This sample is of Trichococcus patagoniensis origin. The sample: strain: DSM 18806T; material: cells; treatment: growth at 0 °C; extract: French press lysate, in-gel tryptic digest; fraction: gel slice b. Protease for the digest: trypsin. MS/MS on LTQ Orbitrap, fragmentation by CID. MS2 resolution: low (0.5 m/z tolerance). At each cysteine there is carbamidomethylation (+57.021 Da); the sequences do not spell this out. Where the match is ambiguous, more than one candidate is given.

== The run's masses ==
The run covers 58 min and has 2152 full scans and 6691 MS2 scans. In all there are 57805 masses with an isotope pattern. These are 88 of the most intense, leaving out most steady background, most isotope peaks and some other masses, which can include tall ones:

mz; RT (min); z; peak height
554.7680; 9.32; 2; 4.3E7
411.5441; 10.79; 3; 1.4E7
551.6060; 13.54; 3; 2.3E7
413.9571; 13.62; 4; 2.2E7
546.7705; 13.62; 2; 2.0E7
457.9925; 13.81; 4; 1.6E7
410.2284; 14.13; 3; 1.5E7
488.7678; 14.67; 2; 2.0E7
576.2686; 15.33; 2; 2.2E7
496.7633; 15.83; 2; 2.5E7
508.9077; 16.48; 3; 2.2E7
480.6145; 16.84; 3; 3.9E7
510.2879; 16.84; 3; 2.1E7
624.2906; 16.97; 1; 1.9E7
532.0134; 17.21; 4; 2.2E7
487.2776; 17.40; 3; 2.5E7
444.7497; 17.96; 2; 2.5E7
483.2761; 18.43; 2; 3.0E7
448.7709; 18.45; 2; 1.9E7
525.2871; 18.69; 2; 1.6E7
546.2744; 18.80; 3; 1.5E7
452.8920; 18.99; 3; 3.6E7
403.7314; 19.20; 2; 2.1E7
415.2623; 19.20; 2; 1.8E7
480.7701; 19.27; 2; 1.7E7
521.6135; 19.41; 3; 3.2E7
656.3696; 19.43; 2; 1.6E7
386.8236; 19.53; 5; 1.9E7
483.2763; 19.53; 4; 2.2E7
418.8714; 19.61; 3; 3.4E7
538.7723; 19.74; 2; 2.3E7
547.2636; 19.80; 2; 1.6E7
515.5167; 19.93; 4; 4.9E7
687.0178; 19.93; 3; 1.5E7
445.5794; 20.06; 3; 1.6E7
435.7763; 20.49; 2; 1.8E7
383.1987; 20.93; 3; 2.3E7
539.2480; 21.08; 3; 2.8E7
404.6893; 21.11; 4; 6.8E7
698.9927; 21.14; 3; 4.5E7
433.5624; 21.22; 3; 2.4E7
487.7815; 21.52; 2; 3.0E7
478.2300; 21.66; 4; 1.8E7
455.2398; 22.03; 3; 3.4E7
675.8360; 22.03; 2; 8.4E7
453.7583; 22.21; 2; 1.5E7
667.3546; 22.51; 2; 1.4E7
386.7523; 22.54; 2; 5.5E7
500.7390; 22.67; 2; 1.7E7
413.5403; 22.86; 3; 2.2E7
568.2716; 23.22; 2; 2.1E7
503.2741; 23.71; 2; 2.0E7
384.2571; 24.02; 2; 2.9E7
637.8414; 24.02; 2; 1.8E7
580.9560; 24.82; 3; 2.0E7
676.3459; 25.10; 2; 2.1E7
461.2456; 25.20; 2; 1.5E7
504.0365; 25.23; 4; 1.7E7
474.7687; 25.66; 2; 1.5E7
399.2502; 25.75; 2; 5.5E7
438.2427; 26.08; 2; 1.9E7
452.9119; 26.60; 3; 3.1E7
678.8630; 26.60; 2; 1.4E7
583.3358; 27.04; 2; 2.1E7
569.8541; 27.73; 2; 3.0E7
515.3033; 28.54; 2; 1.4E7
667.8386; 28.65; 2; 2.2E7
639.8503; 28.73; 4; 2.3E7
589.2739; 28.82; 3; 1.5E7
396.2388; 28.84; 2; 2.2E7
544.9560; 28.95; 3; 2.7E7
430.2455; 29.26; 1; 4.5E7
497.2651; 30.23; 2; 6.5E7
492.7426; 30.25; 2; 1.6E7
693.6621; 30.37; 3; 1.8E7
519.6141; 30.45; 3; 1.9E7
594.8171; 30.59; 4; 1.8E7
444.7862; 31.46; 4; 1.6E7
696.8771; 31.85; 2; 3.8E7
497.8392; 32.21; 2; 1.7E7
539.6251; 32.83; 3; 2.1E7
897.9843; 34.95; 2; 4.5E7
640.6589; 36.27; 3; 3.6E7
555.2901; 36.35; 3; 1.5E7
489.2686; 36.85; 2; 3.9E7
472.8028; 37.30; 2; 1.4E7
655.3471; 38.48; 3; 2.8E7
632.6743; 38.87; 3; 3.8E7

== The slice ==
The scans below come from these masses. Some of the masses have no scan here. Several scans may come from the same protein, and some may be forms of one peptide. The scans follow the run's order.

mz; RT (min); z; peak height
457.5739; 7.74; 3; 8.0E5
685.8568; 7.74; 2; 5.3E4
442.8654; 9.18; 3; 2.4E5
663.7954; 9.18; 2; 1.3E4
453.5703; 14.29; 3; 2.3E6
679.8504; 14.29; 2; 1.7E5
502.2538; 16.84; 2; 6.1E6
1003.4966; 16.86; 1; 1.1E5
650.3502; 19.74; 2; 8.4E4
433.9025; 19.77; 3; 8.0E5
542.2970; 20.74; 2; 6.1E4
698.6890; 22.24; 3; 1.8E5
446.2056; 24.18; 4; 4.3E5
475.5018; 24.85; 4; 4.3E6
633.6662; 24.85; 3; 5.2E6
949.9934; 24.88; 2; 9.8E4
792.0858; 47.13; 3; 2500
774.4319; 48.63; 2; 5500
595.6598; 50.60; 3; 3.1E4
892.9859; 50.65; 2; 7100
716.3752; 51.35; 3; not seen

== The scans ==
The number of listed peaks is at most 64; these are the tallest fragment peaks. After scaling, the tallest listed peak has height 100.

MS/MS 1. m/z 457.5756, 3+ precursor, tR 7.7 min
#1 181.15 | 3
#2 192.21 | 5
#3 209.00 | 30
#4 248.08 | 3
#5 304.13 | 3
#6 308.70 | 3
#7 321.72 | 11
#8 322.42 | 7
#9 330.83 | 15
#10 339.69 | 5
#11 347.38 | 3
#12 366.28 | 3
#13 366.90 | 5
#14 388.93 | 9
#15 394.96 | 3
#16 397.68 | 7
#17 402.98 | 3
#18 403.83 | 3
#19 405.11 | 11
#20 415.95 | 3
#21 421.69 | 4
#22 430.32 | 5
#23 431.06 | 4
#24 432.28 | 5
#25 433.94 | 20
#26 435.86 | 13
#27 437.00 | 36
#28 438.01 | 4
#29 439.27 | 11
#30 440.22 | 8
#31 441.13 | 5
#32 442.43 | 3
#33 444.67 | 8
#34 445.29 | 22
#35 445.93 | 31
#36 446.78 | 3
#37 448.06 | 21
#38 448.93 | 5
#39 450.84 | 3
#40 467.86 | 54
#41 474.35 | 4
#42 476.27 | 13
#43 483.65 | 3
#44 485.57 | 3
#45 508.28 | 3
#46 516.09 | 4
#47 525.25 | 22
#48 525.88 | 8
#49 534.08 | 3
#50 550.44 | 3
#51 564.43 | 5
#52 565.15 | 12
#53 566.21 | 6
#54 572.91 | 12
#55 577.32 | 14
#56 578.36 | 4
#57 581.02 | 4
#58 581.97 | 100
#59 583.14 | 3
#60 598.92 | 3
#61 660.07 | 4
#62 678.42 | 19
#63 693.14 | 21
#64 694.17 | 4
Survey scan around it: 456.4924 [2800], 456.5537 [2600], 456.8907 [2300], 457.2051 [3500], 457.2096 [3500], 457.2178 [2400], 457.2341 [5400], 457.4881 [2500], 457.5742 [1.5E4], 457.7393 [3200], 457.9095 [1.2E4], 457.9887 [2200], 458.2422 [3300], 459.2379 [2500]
Peptide candidates:
1) AHIDAGKTTATER (confidence 99%)
Source protein: Elongation factor G (fusA, A0A2T5IP98)
Ion assignments:
581.97	y11++
467.86	y9++
437.00	b4
209.00	b2
525.25	y10++ or b11-H2O++
693.14	b7
448.06	b9++
433.94	y12+++
678.42	y6
577.32	y5
476.27	y4
572.91	y11-H2O++
565.15	b6
439.27	b9-H2O++
405.11	y3
438.01	b4 isotope
694.17	b7 isotope
578.36	y5 isotope
508.28	b5

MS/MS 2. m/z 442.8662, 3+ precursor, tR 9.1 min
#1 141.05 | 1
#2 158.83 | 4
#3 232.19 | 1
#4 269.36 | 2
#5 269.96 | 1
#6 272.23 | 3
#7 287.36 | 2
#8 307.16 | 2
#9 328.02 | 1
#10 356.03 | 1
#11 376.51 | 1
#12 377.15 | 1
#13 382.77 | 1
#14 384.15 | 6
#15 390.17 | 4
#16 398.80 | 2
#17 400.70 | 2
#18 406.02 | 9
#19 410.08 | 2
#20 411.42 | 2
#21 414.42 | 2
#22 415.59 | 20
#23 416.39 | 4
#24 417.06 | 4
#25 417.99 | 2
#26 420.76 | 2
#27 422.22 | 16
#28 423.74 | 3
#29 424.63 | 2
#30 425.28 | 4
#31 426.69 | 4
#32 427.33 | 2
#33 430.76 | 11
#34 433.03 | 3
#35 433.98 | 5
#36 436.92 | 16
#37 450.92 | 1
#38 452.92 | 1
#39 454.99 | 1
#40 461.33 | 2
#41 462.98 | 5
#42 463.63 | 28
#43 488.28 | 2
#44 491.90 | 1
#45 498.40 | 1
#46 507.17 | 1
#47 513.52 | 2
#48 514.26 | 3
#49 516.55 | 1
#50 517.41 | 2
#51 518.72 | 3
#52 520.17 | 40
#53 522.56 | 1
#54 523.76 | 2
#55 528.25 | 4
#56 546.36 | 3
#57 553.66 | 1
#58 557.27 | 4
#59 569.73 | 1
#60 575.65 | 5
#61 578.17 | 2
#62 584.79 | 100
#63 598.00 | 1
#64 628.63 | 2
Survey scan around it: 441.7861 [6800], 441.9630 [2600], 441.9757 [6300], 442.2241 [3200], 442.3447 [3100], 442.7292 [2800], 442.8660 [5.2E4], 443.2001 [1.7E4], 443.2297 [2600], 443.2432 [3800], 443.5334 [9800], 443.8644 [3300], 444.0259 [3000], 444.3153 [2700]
Peptide candidates:
1) GTELDRGM[Oxidation]M[Oxidation]ER (confidence 99%)
Source protein: DNA-directed RNA polymerase subunit beta (rpoB, A0A2T5IJE2)
Ion assignments:
584.79	y9++
520.17	y8++
463.63	y7++
436.92	precursor-H2O+++
406.02	y6++

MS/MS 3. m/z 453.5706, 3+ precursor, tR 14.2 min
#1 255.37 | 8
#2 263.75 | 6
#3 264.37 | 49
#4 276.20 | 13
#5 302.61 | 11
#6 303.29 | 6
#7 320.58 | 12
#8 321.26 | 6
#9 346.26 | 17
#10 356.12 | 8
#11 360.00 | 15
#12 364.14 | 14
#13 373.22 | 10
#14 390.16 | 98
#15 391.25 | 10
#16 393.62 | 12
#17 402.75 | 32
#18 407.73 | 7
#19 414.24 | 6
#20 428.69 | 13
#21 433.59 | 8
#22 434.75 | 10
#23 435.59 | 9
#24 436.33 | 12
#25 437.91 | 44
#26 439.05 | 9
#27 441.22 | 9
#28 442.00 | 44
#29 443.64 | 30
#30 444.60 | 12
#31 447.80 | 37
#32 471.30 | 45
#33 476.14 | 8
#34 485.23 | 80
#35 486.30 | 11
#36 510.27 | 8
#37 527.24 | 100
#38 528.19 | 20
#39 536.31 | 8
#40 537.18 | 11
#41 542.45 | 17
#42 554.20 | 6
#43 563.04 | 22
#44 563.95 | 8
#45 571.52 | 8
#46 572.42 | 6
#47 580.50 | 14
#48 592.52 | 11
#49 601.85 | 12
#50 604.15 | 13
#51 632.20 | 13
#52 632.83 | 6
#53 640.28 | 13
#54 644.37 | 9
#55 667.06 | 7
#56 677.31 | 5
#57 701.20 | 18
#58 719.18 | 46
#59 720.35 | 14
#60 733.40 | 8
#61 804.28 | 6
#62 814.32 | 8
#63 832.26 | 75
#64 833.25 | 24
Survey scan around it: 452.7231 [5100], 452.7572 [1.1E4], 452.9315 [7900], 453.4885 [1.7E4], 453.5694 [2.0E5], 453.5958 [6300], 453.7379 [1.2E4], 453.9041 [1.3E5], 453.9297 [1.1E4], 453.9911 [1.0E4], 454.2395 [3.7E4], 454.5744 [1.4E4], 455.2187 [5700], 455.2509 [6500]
Peptide candidates:
1) AQREFSLHNTR (confidence 99%)
Source protein: Elongation factor G (fusA, A0A2T5IP98)
Ion assignments:
527.24	y4
390.16	y3
485.23	b4 or b8++
832.26	b7
264.37	y4++
719.18	b6
437.91	y7++
447.80	precursor-H2O+++
833.25	b7 isotope
528.19	y4 isotope
542.45	b9++
720.35	b6 isotope
580.50	y9++
364.14	y6++
640.28	y5
632.20	b5
276.20	y2
320.58	y5++
391.25	y3 isotope
644.37	y10++
814.32	b7-H2O
356.12	b3
476.14	b8-H2O++
407.73	b7-H2O++

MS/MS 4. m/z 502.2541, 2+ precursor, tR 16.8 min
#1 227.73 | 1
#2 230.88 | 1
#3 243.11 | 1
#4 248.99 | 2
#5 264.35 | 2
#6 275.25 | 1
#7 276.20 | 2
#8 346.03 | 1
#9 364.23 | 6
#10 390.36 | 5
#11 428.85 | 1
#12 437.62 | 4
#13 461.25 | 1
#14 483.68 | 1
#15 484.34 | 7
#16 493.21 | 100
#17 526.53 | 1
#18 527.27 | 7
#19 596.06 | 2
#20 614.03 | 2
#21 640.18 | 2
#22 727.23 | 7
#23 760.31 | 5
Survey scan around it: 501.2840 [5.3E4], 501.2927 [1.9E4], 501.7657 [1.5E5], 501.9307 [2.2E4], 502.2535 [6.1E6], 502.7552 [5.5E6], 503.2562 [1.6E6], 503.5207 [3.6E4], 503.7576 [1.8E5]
Relative to scan 3, this peptide measures about 355.20 Da lighter. Shared peaks include that scan's y3, y4, y4++, y5 and y7++.
Peptide candidates:
1) EFSLHNTR (confidence 99%)
Source protein: Elongation factor G (fusA, A0A2T5IP98)
Ion assignments:
493.21	precursor-H2O++
527.27	y4
727.23	y6
390.36	y3
437.62	y7++
264.35	y4++
640.18	y5

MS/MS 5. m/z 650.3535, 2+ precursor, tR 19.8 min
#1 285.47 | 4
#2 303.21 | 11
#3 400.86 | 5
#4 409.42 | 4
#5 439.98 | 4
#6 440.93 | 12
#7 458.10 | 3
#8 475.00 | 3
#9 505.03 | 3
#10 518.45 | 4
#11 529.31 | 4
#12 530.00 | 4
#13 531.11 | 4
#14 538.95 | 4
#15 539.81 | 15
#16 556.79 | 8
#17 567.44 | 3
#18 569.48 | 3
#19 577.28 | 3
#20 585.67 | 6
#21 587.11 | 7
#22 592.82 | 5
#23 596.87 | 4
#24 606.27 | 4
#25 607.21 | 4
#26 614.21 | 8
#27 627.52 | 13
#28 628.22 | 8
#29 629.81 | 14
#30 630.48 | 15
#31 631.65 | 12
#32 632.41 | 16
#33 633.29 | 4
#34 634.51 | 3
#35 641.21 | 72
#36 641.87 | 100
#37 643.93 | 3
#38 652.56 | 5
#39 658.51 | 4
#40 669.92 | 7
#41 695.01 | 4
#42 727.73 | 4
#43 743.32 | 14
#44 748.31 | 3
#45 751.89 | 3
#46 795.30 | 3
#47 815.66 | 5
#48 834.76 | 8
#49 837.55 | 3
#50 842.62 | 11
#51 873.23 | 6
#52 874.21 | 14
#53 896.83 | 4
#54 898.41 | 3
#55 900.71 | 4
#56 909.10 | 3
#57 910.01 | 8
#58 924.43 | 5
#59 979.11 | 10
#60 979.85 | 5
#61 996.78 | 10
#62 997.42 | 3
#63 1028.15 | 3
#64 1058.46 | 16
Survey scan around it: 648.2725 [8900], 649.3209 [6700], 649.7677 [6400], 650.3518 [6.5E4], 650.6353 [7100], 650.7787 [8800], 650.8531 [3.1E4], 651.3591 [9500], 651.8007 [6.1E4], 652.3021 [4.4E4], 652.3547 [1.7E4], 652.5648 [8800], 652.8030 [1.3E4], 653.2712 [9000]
Peptide candidates:
1) QLSEVLPDDKR (confidence 98%)
Source protein: ATP-binding cassette subfamily F protein uup (C8U37_1084, A0A2T5IKT8)
Ion assignments:
641.21	precursor-H2O++
1058.46	y9
630.48	y5
743.32	y6
842.62	y7
303.21	y2
997.42	b9
458.10	b4

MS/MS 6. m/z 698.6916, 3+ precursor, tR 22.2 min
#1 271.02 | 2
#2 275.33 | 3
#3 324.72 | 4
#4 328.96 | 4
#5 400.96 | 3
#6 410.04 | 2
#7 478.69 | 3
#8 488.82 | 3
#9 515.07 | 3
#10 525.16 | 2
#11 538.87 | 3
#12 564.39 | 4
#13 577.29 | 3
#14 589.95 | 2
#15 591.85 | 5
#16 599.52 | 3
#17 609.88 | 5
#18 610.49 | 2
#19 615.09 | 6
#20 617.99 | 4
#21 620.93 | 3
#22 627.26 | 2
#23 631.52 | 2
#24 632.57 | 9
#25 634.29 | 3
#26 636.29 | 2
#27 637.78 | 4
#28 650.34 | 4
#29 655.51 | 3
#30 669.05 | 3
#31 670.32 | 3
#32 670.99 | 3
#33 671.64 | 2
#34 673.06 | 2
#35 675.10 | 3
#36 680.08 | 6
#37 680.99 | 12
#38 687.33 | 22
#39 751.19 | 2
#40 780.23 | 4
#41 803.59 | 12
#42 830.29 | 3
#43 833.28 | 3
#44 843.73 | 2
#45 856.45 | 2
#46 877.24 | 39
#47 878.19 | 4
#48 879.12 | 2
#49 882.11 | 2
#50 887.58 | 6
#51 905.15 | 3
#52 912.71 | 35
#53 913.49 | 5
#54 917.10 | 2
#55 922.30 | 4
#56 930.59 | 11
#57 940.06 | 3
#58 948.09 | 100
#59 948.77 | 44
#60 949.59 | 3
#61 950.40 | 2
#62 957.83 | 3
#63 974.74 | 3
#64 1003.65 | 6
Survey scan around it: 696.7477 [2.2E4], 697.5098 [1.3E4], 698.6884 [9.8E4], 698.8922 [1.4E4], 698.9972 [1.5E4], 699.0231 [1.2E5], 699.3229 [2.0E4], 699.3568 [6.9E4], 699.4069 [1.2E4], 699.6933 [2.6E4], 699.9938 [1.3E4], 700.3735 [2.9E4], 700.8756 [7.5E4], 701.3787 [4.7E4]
Peptide candidates:
1) AQAAFSNLNDKTQESVSGVK (confidence 90%)
Source protein: ATP-binding cassette subfamily B protein (C8U37_10919, A0A2T5IKA6)
Ion assignments:
948.09	y18++
877.24	y16++
912.71	y17++
687.33	y7-H2O
632.57	y18+++
271.02	b3

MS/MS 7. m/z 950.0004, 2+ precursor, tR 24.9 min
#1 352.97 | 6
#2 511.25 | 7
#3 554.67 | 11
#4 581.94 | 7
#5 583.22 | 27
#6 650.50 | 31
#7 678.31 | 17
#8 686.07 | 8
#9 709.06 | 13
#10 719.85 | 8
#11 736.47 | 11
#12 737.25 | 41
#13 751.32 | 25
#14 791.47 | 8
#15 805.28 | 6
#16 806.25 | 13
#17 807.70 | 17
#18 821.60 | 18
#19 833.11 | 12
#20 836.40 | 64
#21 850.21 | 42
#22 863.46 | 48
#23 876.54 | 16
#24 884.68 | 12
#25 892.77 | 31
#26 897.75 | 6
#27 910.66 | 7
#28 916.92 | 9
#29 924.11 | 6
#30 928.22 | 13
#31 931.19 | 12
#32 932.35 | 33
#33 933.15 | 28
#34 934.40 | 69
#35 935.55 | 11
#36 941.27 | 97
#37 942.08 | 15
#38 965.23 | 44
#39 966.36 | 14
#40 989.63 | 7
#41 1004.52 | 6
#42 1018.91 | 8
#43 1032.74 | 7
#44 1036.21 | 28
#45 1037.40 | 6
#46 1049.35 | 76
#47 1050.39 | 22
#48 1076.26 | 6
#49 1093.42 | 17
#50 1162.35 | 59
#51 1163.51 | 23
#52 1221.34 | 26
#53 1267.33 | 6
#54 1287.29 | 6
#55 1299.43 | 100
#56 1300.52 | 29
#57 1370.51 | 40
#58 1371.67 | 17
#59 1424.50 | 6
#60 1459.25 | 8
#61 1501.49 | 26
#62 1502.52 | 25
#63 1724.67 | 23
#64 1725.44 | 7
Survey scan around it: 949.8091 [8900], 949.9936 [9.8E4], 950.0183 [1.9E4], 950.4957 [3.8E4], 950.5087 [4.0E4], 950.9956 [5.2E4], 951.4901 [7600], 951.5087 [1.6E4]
Against scan 1, the neutral mass is about 528.28 Da heavier. Shared peaks include scan 1's y6. Moved by the same mass: that scan's b2 to 737.25 (b7 here), b4 to 965.23 (b9 here), b5 to 1036.21 (b10 here), b6 to 1093.42 (b11 here), b7 to 1221.34 (b12 here).
Peptide candidates:
1) NIGIMAHIDAGKTTATER (confidence 99%)
Source protein: Elongation factor G (fusA, A0A2T5IP98)
Ion assignments:
1299.43	y12
1049.35	y10
934.40	y9
836.40	y16++
1162.35	y11
965.23	b9
850.21	b8
737.25	b7
1370.51	y13
892.77	y17++
650.50	y12++
1300.52	y12 isotope
1036.21	b10
1221.34	b12
1501.49	y14
1502.52	y14 isotope
751.32	y14++
1163.51	y11 isotope
1724.67	b17
1050.39	y10 isotope
807.70	y15++
1371.67	y13 isotope
1093.42	b11
678.31	y6
966.36	b9 isotope
806.25	y7
833.11	b8-NH3
935.55	y9 isotope
1037.40	b10 isotope
1076.26	b11-NH3

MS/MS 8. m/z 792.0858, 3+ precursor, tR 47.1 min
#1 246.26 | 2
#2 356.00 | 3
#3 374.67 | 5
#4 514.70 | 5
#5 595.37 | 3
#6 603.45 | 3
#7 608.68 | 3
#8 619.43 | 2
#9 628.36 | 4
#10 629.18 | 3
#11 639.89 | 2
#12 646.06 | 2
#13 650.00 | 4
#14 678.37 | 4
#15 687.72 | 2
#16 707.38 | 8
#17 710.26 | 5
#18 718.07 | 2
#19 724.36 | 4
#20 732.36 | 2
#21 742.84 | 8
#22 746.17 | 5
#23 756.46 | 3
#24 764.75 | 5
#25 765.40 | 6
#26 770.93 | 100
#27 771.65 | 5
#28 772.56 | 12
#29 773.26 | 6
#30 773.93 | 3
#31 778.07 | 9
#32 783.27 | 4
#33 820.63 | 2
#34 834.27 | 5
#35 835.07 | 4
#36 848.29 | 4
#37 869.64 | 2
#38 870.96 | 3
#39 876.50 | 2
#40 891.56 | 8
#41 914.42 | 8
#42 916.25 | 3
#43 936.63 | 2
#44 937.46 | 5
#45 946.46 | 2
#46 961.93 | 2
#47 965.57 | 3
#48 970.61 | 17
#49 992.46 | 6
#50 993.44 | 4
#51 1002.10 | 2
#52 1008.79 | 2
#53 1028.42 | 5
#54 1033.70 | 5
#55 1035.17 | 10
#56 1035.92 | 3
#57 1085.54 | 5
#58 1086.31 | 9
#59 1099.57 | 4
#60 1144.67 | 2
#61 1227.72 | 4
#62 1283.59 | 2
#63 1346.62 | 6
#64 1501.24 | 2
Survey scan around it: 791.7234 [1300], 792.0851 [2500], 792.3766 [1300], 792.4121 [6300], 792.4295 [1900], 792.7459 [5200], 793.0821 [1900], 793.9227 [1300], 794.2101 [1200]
Peptide candidates:
1) GM[Oxidation]TELSAEERLLHAIFGEKAR (confidence 99%)
Source protein: DNA-directed RNA polymerase subunit beta (rpoB, A0A2T5IJE2)
Ion assignments:
770.93	y13++
970.61	y17++
1035.17	y18++
778.07	b14++
914.42	y16++
707.38	y6
891.56	y8
1346.62	b12
1085.54	y19++
1028.42	y9
936.63	b17++
946.46	b9-H2O
246.26	y2

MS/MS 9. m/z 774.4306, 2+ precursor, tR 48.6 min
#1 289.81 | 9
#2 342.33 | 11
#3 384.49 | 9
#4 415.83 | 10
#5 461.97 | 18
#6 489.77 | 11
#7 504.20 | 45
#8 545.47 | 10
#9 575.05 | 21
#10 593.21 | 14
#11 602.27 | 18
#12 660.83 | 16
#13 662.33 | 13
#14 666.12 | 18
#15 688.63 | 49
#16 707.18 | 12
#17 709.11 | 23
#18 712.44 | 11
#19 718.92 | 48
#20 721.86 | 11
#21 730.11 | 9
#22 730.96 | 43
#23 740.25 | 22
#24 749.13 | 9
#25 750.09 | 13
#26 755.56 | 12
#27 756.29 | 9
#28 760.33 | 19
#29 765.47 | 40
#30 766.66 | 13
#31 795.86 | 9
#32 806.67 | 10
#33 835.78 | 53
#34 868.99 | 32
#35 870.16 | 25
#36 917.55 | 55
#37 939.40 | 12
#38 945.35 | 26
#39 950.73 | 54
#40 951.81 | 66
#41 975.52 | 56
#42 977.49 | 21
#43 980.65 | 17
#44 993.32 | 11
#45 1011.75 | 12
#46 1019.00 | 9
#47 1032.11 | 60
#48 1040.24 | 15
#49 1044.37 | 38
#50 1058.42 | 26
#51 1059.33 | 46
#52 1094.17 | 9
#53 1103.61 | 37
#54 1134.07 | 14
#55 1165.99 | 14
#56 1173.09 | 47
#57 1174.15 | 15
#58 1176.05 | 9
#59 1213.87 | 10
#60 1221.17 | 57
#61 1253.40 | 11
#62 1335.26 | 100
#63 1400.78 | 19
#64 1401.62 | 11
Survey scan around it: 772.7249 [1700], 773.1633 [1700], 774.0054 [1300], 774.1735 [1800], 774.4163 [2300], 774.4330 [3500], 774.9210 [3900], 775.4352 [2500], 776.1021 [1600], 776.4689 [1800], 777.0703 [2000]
Peptide candidates:
1) VINYLQEIAEEVK (confidence 60%)
Source protein: ATP-binding cassette subfamily F protein uup (C8U37_1084, A0A2T5IKT8), if the peptide is right
Ion assignments:
1335.26	y11
1221.17	y10
504.20	y4
765.47	precursor-H2O++
1044.37	b9
945.35	y8
1058.42	y9
575.05	y5
461.97	a4

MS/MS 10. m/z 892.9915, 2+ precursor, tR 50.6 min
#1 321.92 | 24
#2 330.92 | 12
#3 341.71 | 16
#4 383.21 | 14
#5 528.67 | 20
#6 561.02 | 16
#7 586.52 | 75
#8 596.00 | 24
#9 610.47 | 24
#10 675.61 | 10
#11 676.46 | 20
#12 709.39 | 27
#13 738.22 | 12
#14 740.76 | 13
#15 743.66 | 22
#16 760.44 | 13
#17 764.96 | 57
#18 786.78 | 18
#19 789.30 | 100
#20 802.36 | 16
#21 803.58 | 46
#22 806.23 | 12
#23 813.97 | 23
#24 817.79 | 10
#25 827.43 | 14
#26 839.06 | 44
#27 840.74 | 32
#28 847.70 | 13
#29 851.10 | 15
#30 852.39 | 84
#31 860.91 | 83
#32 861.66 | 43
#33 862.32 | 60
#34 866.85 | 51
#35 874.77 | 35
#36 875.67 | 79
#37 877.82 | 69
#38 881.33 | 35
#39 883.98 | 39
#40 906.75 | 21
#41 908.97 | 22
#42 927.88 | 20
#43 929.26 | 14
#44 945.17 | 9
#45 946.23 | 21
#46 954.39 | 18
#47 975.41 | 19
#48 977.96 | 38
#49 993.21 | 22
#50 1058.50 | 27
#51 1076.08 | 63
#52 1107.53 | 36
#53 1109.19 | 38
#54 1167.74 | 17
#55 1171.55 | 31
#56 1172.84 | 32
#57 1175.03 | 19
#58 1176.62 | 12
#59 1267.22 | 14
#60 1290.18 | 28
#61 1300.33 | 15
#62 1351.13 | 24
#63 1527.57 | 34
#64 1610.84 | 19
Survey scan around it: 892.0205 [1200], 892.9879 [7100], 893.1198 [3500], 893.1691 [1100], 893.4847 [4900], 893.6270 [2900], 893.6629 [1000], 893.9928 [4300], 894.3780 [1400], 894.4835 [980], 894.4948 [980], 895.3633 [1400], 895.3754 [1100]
Peptide candidates:
1) SGLLNEILHVVNTM[Oxidation]TK (confidence 95%)
Source protein: GTP diphosphokinase (C8U37_10946, A0A2T5IKE5)
Ion assignments:
586.52	y10++ or a6
883.98	precursor-H2O++
840.74	b8
1171.55	y10
709.39	y6
1058.50	y9
610.47	y5

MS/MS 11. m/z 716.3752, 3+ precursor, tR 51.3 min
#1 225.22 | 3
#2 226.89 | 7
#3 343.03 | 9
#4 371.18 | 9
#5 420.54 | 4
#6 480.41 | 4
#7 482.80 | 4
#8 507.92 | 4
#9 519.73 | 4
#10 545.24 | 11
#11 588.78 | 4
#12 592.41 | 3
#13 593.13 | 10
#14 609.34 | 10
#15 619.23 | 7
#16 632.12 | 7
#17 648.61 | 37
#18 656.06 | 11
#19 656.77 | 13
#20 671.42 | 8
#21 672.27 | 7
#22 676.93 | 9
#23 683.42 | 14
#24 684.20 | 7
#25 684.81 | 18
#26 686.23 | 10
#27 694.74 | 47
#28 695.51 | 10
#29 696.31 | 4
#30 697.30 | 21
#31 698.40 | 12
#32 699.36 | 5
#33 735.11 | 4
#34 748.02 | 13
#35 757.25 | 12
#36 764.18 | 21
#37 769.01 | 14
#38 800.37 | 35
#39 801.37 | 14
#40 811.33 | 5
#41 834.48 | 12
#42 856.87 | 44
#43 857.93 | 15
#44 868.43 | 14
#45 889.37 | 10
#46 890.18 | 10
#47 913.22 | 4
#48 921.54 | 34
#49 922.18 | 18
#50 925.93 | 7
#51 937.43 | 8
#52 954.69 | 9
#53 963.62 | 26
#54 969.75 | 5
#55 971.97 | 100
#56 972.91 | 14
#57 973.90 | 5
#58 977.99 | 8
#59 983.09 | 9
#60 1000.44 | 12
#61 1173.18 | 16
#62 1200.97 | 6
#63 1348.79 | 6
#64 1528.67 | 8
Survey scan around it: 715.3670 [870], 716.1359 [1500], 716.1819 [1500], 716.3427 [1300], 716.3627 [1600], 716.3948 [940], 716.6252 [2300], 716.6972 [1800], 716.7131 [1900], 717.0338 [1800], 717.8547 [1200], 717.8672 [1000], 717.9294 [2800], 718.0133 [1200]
Relative to scan 8, this peptide measures about 227.13 Da lighter. Moved by the same mass, divided by the ion's charge: that scan's y6 to 480.41 (y4 here), y16++ to 800.37 (y14++ here), y17++ to 856.87 (y15++ here), y18++ to 921.54 (y16++ here), y19++ to 971.97 (y17++ here).
Peptide candidates:
1) GM[Oxidation]TELSAEERLLHAIFGEK (confidence 90%)
Source protein: DNA-directed RNA polymerase subunit beta (rpoB, A0A2T5IJE2)
Ion assignments:
971.97	y17++
856.87	y15++
648.61	y17+++
800.37	y14++
921.54	y16++
769.01	b14-H2O++
748.02	y13-H2O++
656.77	y11++
834.48	b15++
757.25	y13++
593.13	y5
482.80	b9++
480.41	y4
592.41	y10++

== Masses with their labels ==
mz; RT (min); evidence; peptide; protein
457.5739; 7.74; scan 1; AHIDAGKTTATER; fusA
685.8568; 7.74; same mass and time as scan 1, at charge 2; AHIDAGKTTATER; fusA
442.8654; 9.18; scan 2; GTELDRGM[Oxidation]M[Oxidation]ER; rpoB
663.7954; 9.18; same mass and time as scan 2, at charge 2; GTELDRGM[Oxidation]M[Oxidation]ER; rpoB
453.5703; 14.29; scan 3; AQREFSLHNTR; fusA
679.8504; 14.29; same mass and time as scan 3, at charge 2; AQREFSLHNTR; fusA
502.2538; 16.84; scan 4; EFSLHNTR; fusA
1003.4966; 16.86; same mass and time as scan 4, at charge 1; EFSLHNTR; fusA
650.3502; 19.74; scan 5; QLSEVLPDDKR; ATP-binding cassette subfamily F protein uup (A0A2T5IKT8)
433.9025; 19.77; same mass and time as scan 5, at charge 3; QLSEVLPDDKR; ATP-binding cassette subfamily F protein uup (A0A2T5IKT8)
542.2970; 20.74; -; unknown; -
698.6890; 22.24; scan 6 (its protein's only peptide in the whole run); AQAAFSNLNDKTQESVSGVK; ATP-binding cassette subfamily B protein (A0A2T5IKA6) (rests on one peptide)
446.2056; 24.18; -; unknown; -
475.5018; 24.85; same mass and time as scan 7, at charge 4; NIGIMAHIDAGKTTATER; fusA
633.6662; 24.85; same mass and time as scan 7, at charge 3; NIGIMAHIDAGKTTATER; fusA
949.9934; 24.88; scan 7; NIGIMAHIDAGKTTATER; fusA
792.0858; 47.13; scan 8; GM[Oxidation]TELSAEERLLHAIFGEKAR; rpoB
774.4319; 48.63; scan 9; VINYLQEIAEEVK (uncertain); ATP-binding cassette subfamily F protein uup (A0A2T5IKT8), if the peptide is right
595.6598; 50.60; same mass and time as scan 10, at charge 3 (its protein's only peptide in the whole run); SGLLNEILHVVNTM[Oxidation]TK; GTP diphosphokinase (A0A2T5IKE5) (rests on one peptide)
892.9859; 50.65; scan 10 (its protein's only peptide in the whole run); SGLLNEILHVVNTM[Oxidation]TK; GTP diphosphokinase (A0A2T5IKE5) (rests on one peptide)
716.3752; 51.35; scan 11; GM[Oxidation]TELSAEERLLHAIFGEK; rpoB

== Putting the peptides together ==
- Scans 1, 3, 4 and 7: 4 peptides of Elongation factor G (fusA, A0A2T5IP98). These scans cover residues 2-30 of its 696 residues.
- Scans 2, 8 and 11: 3 peptides of DNA-directed RNA polymerase subunit beta (rpoB, A0A2T5IJE2). These scans cover residues 312-322 and 846-866 of its 1175 residues.